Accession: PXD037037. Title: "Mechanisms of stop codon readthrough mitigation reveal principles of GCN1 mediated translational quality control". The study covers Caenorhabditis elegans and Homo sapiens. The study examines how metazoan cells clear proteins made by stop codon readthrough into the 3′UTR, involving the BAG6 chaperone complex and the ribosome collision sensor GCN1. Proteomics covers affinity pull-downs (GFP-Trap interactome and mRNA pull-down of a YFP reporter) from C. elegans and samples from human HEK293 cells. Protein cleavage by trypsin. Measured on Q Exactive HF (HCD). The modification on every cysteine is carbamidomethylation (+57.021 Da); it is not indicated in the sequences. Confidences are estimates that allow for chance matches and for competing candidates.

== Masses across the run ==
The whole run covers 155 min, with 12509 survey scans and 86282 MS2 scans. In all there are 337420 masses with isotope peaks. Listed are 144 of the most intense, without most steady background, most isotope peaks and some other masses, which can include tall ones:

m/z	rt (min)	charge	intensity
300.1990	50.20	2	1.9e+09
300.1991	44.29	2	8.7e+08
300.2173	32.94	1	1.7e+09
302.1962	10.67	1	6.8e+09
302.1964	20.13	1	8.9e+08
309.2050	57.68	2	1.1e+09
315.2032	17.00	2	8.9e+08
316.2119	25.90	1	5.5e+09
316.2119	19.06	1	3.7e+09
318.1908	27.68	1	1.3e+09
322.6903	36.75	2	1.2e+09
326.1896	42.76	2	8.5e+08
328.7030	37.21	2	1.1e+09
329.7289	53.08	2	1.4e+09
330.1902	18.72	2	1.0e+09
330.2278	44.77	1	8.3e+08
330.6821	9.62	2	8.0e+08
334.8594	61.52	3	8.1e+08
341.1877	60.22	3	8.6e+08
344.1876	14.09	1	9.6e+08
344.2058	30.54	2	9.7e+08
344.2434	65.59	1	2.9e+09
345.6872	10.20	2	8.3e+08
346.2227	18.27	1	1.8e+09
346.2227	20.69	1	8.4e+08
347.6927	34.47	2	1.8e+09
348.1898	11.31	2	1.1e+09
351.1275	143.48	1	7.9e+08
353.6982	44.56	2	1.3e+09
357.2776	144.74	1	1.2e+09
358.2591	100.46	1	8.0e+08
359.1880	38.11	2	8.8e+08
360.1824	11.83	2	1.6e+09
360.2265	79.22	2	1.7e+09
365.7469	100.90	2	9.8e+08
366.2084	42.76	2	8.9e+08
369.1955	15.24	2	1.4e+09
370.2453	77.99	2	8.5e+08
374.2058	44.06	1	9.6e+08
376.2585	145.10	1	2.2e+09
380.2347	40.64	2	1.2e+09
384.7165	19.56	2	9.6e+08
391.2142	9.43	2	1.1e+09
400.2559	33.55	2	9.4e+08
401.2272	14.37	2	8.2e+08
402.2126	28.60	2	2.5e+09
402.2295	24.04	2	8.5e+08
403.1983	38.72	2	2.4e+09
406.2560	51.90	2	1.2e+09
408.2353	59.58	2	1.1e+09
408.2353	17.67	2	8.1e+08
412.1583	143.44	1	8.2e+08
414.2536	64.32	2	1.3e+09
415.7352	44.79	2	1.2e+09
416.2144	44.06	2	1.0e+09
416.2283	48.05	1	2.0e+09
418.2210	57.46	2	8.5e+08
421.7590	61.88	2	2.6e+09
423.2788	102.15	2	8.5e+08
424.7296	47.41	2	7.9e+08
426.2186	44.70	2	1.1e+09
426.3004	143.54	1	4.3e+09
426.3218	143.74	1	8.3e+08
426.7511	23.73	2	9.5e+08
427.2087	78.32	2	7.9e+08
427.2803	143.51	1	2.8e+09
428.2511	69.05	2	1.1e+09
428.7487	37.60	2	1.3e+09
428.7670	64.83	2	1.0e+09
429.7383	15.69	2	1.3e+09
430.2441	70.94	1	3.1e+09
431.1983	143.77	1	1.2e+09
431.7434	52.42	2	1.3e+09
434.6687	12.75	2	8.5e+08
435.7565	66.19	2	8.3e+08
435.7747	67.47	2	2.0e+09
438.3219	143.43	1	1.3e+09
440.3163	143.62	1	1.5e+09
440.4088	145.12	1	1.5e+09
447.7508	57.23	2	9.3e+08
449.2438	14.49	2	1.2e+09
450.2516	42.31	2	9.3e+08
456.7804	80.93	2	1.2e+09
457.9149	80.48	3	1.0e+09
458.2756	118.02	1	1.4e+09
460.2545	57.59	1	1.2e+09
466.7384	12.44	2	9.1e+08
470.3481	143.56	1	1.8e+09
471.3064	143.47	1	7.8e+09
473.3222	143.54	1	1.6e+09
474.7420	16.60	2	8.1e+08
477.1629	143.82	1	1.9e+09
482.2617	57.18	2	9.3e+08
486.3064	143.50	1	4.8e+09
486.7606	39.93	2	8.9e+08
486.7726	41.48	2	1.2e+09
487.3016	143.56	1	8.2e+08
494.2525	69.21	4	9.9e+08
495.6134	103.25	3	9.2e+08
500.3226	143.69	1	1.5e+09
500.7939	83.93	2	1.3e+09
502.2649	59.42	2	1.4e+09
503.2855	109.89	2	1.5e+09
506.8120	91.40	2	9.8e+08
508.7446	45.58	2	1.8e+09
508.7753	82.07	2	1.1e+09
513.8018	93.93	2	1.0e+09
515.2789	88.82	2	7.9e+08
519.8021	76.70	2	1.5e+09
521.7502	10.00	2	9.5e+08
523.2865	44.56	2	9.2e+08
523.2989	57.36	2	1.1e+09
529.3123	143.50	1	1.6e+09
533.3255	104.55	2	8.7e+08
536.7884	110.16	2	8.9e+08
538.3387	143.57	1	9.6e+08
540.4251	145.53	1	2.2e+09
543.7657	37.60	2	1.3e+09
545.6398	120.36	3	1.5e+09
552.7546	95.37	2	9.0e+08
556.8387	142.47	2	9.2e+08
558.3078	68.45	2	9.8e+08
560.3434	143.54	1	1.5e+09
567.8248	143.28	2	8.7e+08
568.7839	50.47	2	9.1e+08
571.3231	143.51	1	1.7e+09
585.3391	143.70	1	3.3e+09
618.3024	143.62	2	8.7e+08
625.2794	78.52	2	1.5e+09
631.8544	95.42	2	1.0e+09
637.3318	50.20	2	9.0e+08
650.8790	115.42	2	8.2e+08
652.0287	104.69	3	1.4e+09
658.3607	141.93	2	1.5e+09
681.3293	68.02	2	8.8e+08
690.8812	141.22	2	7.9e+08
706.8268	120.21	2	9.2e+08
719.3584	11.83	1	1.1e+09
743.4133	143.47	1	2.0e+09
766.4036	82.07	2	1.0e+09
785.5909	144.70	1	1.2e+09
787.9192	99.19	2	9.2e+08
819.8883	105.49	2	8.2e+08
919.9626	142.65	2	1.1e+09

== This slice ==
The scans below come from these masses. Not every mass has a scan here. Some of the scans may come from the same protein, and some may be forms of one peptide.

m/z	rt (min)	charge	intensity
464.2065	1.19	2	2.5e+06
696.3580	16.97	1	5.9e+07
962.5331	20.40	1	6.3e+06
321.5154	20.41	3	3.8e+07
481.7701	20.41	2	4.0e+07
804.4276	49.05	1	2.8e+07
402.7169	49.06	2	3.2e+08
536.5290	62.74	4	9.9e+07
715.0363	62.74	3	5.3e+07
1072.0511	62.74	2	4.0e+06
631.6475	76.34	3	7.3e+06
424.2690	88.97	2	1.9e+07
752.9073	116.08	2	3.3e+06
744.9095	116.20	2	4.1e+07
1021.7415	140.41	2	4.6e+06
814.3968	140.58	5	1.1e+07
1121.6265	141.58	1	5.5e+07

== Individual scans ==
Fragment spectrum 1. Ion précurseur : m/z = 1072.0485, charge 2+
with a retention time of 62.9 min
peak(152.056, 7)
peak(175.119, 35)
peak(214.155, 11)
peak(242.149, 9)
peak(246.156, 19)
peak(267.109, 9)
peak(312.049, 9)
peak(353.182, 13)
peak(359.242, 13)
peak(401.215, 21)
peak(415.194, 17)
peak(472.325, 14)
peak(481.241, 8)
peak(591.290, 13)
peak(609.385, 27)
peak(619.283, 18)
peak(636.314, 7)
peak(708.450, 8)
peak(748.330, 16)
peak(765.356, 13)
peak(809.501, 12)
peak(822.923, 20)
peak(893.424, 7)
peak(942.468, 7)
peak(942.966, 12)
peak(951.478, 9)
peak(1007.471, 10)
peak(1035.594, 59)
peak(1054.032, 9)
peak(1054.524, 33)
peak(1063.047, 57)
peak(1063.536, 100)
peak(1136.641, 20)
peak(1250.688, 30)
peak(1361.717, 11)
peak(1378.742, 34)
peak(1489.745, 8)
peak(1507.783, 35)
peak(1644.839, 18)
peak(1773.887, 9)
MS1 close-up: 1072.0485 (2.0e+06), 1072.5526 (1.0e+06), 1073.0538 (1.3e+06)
Assignment: QIQEHEQNTPETVHLIAR (prob. 0.99)
Ions assigned:
y1: 175.119
y2: 246.156
y3: 359.242
y4: 472.325
y5: 609.385
y6: 708.450
y7: 809.501
y9: 1035.594
y10: 1136.641
y11: 1250.688
y12: 1378.742
y13: 1507.783
y14: 1644.839
y14^2: 822.923
y15: 1773.887
y16^2: 951.478
b2: 242.149
b5: 636.314
b6: 765.356
b7: 893.424
y12-17: 1361.717
y16-18^2: 942.468
y16-17^2: 942.966
b3-17: 353.182
b4-18: 481.241
b5-17: 619.283
b6-17: 748.330
a2: 214.155
p-18^2: 1063.047
p-17^2: 1063.536
internal-EH: 267.109

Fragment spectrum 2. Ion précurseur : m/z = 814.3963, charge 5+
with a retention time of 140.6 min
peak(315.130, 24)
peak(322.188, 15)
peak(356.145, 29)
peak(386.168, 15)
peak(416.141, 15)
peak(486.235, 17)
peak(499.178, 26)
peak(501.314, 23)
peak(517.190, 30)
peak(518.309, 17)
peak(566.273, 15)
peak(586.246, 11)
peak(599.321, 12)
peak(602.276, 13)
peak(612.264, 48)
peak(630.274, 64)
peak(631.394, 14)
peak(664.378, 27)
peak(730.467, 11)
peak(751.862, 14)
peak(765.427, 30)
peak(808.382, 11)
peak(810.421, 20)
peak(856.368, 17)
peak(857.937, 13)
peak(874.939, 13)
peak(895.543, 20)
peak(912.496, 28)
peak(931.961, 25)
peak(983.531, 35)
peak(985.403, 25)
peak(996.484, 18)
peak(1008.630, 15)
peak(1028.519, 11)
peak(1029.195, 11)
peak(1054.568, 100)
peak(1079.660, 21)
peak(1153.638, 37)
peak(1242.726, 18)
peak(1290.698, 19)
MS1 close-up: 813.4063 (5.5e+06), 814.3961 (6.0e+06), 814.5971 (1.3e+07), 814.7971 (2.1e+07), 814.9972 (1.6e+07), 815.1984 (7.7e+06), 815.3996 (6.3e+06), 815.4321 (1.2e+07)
Assignment: M[+15.9949]MHTIPEEPVLAHIVSQM[+15.9949]ENESNQHVAAFTYNVLR (prob. 0.65); MM[+15.9949]HTIPEEPVLAHIVSQM[+15.9949]ENESNQHVAAFTYNVLR (prob. 0.35)
The doubt is over which residue is modified.
Ions assigned (first sequence):
y4: 501.314
y5: 664.378
y6: 765.427
y7: 912.496
y8: 983.531
y9: 1054.568
y10: 1153.638
y11: 1290.698
y14^2: 810.421
y15^2: 874.939
y16^2: 931.961
y17^2: 996.484
y27^3: 1028.519
b3: 416.141
b4: 517.190
b5: 630.274
b7: 856.368
b13^2: 751.862
b15^2: 857.937
b4-18: 499.178
b5-64: 566.273
b5-18: 612.264
a5: 602.276
internal-LAH: 322.188
internal-PEE: 356.145
internal-PVLAH: 518.309
internal-PVLAHI: 631.394

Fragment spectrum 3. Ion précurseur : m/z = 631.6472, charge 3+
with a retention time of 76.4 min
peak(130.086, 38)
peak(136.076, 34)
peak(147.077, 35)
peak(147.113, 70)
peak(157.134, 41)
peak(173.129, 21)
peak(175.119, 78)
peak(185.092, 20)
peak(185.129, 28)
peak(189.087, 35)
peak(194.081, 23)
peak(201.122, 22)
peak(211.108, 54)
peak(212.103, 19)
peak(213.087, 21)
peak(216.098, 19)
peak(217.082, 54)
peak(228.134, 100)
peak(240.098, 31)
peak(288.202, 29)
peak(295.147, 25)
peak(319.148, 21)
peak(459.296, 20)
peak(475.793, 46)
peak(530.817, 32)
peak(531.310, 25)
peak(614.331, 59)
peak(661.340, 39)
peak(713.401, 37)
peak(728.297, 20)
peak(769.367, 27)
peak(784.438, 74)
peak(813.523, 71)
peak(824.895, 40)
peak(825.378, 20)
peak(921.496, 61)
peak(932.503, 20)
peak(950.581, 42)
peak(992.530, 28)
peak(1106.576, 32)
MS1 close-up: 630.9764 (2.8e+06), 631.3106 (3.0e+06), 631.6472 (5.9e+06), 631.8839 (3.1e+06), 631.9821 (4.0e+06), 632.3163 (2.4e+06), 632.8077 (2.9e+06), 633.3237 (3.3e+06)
Assignment: unidentified

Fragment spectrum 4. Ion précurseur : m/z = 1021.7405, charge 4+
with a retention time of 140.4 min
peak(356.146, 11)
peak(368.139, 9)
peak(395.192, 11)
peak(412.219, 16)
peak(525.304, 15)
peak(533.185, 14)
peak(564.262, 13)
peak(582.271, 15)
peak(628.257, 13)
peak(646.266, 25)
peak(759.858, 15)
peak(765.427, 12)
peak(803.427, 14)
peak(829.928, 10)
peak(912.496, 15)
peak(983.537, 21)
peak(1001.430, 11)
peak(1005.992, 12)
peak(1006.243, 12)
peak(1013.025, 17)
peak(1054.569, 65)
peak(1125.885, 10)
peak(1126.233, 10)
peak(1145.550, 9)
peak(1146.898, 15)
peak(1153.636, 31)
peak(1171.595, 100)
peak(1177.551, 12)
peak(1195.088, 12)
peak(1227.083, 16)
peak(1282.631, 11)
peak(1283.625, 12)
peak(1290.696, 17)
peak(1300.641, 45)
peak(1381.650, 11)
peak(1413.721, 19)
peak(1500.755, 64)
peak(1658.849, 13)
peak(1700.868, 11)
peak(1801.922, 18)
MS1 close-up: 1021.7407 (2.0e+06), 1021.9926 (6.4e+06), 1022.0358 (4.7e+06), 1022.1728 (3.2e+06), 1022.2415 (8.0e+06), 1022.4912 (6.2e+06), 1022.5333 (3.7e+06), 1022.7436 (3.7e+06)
Assignment: M[+31.9898]MHTIPEEPVLAHIVSQM[+15.9949]ENESNQHVAAFTYNVLR (prob. 0.25); MM[+31.9898]HTIPEEPVLAHIVSQM[+15.9949]ENESNQHVAAFTYNVLR (prob. 0.10)
The doubt is over which residue is modified.
Ions assigned (first sequence):
y6: 765.427
y7: 912.496
y8: 983.537
y9: 1054.569
y10: 1153.636
y11: 1290.696
y20^2: 1177.551
y21^2: 1227.083
y22^2: 1283.625
y30^3: 1146.898
b4: 533.185
b5: 646.266
b12: 1381.650
b13^2: 759.858
y20-64^2: 1145.550
y21-64^2: 1195.088
b5-18: 628.257
internal-PEE: 356.146

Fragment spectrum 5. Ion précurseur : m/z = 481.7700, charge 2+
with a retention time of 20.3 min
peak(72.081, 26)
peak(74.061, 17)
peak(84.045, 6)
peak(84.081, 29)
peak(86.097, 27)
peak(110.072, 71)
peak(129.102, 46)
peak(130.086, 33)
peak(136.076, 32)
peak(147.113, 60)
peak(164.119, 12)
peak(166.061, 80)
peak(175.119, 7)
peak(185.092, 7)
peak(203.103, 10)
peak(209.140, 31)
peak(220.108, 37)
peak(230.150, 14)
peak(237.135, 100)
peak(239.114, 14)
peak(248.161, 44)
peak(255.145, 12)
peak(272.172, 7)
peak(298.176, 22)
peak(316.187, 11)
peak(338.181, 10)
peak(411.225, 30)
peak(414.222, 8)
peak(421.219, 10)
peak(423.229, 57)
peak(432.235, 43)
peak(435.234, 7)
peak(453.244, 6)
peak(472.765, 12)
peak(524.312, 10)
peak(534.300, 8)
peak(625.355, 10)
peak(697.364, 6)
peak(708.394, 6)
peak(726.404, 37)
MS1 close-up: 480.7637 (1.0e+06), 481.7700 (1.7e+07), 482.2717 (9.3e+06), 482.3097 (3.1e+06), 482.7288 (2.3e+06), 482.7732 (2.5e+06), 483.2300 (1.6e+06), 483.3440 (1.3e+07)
Assignment: VHTTIYTK (prob. 0.99)
Ions assigned:
y1: 147.113
y2: 248.161
y3: 411.225
y4: 524.312
y5: 625.355
y6: 726.404
y7^2: 432.235
b2: 237.135
b3: 338.181
y1-18: 129.102
y1-17: 130.086
y2-18: 230.150
y6-18: 708.394
y7-18^2: 423.229
b4-18: 421.219
b5-18: 534.300
b6-18: 697.364
a2: 209.140
p-18^2: 472.765
internal-TT-18: 185.092
internal-TT: 203.103
internal-HT: 239.114
internal-TTI-18: 298.176
internal-TTI: 316.187
internal-HTTI: 453.244
V immonium: 72.081
T immonium: 74.061
K-17 immonium: 84.081
L/I immonium: 86.097
H immonium: 110.072
Y immonium: 136.076

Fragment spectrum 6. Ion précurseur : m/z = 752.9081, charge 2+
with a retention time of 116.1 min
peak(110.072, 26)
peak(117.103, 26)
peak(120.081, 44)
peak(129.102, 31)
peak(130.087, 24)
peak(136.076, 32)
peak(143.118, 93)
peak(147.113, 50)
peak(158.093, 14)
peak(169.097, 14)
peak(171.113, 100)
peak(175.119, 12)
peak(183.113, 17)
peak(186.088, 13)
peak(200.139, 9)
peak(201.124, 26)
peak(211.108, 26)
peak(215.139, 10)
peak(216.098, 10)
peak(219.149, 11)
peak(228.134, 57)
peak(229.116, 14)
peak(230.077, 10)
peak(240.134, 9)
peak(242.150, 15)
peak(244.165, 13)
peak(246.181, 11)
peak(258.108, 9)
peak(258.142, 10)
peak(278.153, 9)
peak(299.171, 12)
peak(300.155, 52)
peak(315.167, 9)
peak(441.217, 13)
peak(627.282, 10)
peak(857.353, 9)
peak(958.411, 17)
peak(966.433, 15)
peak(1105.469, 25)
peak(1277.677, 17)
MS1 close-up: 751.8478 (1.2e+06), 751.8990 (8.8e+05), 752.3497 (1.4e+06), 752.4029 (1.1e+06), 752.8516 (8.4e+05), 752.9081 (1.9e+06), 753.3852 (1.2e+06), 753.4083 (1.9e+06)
Assignment: VQSGIQM[+31.9898]LQEIVK (prob. 0.40)
Ions assigned:
y1: 147.113
y2: 246.181
y11: 1277.677
b2: 228.134
b3: 315.167
y1-18: 129.102
y1-17: 130.087
b2-17: 211.108
a2: 200.139
internal-GIQ: 299.171

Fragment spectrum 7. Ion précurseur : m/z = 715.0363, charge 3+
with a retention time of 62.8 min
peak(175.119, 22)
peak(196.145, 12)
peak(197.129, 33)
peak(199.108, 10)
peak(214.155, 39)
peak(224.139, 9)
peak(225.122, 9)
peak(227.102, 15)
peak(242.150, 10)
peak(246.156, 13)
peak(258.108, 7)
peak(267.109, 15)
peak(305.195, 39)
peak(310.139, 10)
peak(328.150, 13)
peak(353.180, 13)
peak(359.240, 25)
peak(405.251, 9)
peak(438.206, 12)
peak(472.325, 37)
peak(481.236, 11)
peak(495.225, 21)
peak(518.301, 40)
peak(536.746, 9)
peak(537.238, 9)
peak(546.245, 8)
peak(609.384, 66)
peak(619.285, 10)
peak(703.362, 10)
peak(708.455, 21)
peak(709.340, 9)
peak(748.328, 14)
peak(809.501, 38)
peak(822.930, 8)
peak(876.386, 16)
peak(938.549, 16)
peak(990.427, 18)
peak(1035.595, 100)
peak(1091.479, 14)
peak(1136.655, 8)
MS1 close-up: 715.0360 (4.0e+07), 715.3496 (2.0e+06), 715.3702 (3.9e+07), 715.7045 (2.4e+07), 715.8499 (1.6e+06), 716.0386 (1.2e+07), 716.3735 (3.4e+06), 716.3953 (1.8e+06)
Same neutral mass as scan 1, in a different charge state and at about the same time. Shared peaks include scan 1's y3, y4, y5, y6, y7, y9, y10 and y14^2.
Assignment: QIQEHEQNTPETVHLIAR (prob. 0.99)
Ions assigned:
y1: 175.119
y2: 246.156
y3: 359.240
y4: 472.325
y5: 609.384
y5^2: 305.195
y6: 708.455
y7: 809.501
y7^2: 405.251
y8: 938.549
y9: 1035.595
y9^2: 518.301
y10: 1136.655
y14^2: 822.930
b2: 242.150
b2-18: 224.139
b2-17: 225.122
b3-17: 353.180
b4-18: 481.236
b5-17: 619.285
b6-17: 748.328
b7-17: 876.386
b7-18^2: 438.206
b8-17: 990.427
b8-18^2: 495.225
b9-17: 1091.479
b9-17^2: 546.245
a2: 214.155
internal-TP: 199.108
internal-PE: 227.102
internal-QE: 258.108
internal-EH: 267.109
internal-TPE-18: 310.139
internal-TPE: 328.150

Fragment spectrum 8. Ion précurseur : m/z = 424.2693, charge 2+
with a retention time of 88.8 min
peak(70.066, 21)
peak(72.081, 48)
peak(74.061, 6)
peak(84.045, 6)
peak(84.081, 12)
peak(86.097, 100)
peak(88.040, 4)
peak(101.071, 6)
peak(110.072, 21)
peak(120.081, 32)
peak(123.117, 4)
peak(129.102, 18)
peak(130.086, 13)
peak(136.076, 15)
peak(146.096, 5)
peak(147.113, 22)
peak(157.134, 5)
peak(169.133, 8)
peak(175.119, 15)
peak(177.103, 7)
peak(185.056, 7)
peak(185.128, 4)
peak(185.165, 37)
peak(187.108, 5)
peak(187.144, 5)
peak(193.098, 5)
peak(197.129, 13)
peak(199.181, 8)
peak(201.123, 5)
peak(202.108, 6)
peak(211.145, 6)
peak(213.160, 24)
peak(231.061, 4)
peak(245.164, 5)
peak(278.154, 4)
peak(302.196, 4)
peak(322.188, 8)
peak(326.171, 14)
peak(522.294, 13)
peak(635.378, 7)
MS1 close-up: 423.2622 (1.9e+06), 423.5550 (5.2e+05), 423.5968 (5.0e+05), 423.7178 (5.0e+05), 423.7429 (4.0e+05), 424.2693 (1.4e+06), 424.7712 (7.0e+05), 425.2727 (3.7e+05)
Assignment: no confident match

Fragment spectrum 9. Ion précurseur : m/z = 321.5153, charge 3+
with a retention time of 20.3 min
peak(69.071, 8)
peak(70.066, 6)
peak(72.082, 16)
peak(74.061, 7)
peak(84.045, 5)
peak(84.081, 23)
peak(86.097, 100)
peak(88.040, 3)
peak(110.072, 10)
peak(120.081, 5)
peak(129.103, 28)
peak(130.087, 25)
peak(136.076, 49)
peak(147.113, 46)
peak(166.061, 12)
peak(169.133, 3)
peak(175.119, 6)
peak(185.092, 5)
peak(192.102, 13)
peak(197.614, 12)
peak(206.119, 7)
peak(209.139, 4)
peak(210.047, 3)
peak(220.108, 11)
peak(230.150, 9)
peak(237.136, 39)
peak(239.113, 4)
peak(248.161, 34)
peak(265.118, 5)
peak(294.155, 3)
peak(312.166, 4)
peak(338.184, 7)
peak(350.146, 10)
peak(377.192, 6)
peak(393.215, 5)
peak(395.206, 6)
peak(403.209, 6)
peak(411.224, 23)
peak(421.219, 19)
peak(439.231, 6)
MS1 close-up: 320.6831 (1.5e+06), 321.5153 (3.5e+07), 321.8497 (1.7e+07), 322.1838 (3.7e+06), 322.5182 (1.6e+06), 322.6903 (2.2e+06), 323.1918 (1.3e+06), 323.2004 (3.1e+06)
Same neutral mass as scan 5, in a different charge state and at about the same time. The peaks in common include that scan's b2, b3, y1, y2 and y3.
Assignment: VHTTIYTK (prob. 0.99)
Ions assigned:
y1: 147.113
y1^2: 74.061
y2: 248.161
y3: 411.224
y3^2: 206.119
b2: 237.136
b3: 338.184
b4: 439.231
y1-18: 129.103
y1-17: 130.087
y2-18: 230.150
y3-18: 393.215
b4-18: 421.219
a2: 209.139
internal-HT: 239.113
internal-YT: 265.118
V immonium: 72.082
K-17 immonium: 84.081
L/I immonium: 86.097
H immonium: 110.072
Y immonium: 136.076

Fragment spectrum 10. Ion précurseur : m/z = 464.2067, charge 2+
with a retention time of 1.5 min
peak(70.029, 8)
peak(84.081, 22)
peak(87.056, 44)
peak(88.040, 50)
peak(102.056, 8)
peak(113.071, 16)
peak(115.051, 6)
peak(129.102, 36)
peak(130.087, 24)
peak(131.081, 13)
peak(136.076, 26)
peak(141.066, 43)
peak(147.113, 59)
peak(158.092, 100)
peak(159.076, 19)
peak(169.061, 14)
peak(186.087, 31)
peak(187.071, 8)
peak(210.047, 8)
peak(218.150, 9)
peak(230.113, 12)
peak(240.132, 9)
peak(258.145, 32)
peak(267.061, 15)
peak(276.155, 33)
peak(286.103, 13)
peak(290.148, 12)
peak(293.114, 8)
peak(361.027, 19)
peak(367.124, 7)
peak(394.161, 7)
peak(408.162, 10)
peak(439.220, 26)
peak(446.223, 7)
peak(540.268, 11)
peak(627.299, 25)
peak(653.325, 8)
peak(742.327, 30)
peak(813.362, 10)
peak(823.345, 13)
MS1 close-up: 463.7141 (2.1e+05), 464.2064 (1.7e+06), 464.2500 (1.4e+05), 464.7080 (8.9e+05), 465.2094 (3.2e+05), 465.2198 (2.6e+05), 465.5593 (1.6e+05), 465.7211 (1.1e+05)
Assignment: NADSTYEK (prob. 0.99)
Ions assigned:
y1: 147.113
y2: 276.155
y3: 439.220
y4: 540.268
y5: 627.299
y6: 742.327
y7: 813.362
b2: 186.087
y1-18: 129.102
y1-17: 130.087
y2-18: 258.145
b2-17: 169.061
a1: 87.056
a2: 158.092
internal-AD-28: 159.076
internal-AD: 187.071
internal-YE: 293.114
internal-TYE: 394.161
K-17 immonium: 84.081
D immonium: 88.040
E immonium: 102.056
Y immonium: 136.076

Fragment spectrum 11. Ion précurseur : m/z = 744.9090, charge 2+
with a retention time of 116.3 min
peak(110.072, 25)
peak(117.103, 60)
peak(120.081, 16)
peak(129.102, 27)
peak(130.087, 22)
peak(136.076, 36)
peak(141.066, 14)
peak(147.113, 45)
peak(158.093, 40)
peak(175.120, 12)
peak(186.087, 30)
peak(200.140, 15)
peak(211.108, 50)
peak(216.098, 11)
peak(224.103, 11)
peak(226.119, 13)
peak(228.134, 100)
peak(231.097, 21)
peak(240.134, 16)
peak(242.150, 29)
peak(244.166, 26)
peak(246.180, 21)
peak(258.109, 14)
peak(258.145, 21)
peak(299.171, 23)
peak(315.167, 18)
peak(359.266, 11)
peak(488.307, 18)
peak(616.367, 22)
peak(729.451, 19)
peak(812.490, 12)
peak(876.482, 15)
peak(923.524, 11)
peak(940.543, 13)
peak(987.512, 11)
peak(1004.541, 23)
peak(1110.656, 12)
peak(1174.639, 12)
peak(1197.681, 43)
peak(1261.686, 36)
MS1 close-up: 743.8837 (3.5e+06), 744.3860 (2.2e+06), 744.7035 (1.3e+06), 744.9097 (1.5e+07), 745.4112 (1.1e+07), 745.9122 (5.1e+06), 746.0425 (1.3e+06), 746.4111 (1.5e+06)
Assignment: VQSGIQM[+15.9949]LQEIVK (prob. 0.99)
Ions assigned:
y1: 147.113
y2: 246.180
y3: 359.266
y4: 488.307
y5: 616.367
y6: 729.451
y7: 876.482
y8: 1004.541
y11: 1261.686
b2: 228.134
b3: 315.167
y1-18: 129.102
y1-17: 130.087
y7-64: 812.490
y8-64: 940.543
y8-17: 987.512
y10-64: 1110.656
y11-64: 1197.681
b2-17: 211.108
a2: 200.140
internal-QS: 216.098
internal-SGI-18: 240.134
internal-IQ: 242.150
internal-QE: 258.109
internal-SGI: 258.145
internal-GIQ: 299.171

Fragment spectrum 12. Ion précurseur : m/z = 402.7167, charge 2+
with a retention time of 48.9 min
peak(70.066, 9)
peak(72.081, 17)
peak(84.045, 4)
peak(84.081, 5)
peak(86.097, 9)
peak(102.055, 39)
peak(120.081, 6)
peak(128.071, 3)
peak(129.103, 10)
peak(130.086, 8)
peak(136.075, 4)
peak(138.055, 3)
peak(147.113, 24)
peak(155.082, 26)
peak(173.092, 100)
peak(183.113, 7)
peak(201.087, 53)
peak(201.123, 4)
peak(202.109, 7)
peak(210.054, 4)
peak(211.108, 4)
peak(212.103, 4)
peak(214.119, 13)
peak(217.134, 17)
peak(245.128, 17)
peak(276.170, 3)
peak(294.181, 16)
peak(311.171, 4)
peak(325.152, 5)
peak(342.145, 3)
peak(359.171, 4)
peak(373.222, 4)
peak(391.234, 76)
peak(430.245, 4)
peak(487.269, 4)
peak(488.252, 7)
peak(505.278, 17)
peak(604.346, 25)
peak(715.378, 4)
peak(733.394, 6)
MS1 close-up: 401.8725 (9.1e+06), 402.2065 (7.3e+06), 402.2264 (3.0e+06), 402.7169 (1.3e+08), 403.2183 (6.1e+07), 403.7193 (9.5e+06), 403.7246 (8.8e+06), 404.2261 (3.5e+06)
Assignment: AEVNPFK (prob. 0.99)
Ions assigned:
y1: 147.113
y2: 294.181
y3: 391.234
y4: 505.278
y5: 604.346
y6: 733.394
b2: 201.087
y1-18: 129.103
y1-17: 130.086
y2-18: 276.170
y3-18: 373.222
y4-18: 487.269
y4-17: 488.252
y6-18: 715.378
a2: 173.092
internal-NP: 212.103
internal-VN: 214.119
internal-PF-28: 217.134
internal-PF: 245.128
internal-VNP: 311.171
internal-NPF: 359.171
P immonium: 70.066
V immonium: 72.081
E-18 immonium: 84.045
K-17 immonium: 84.081
E immonium: 102.055
F immonium: 120.081

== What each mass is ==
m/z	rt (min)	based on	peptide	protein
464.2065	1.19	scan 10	NADSTYEK	vit-5 (or a close relative)
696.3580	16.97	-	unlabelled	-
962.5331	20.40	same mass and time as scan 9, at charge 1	VHTTIYTK	vit-5 (or a close relative)
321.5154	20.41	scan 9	VHTTIYTK	vit-5 (or a close relative)
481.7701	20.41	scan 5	VHTTIYTK	vit-5 (or a close relative)
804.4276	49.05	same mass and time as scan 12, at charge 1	AEVNPFK	vit-5 (or a close relative)
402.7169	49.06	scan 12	AEVNPFK	vit-5 (or a close relative)
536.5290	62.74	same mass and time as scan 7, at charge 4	QIQEHEQNTPETVHLIAR	vit-5 (or a close relative)
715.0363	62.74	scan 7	QIQEHEQNTPETVHLIAR	vit-5 (or a close relative)
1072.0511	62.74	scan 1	QIQEHEQNTPETVHLIAR	vit-5 (or a close relative)
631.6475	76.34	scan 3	unlabelled	-
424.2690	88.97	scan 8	unlabelled	-
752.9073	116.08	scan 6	VQSGIQM[+31.9898]LQEIVK (only a guess)	vit-5 (or a close relative), if the peptide is right
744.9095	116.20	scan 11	VQSGIQM[+15.9949]LQEIVK	vit-5 (or a close relative)
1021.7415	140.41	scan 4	M[+31.9898]MHTIPEEPVLAHIVSQM[+15.9949]ENESNQHVAAFTYNVLR (only a guess)	vit-5 (or a close relative), if the peptide is right
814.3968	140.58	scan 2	M[+15.9949]MHTIPEEPVLAHIVSQM[+15.9949]ENESNQHVAAFTYNVLR (site uncertain)	vit-5 (or a close relative)
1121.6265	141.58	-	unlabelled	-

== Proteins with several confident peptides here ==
- Scans 1, 2, 5, 7, 9, 10, 11 and 12: 6 peptides of Vitellogenin-5 (vit-5, P06125). These scans cover residues 316-322, 339-356, 372-379, 500-507, 583-617 and 737-749 of its 1603 residues. Each could also come from a close relative. Scans 4 and 6 may belong here too.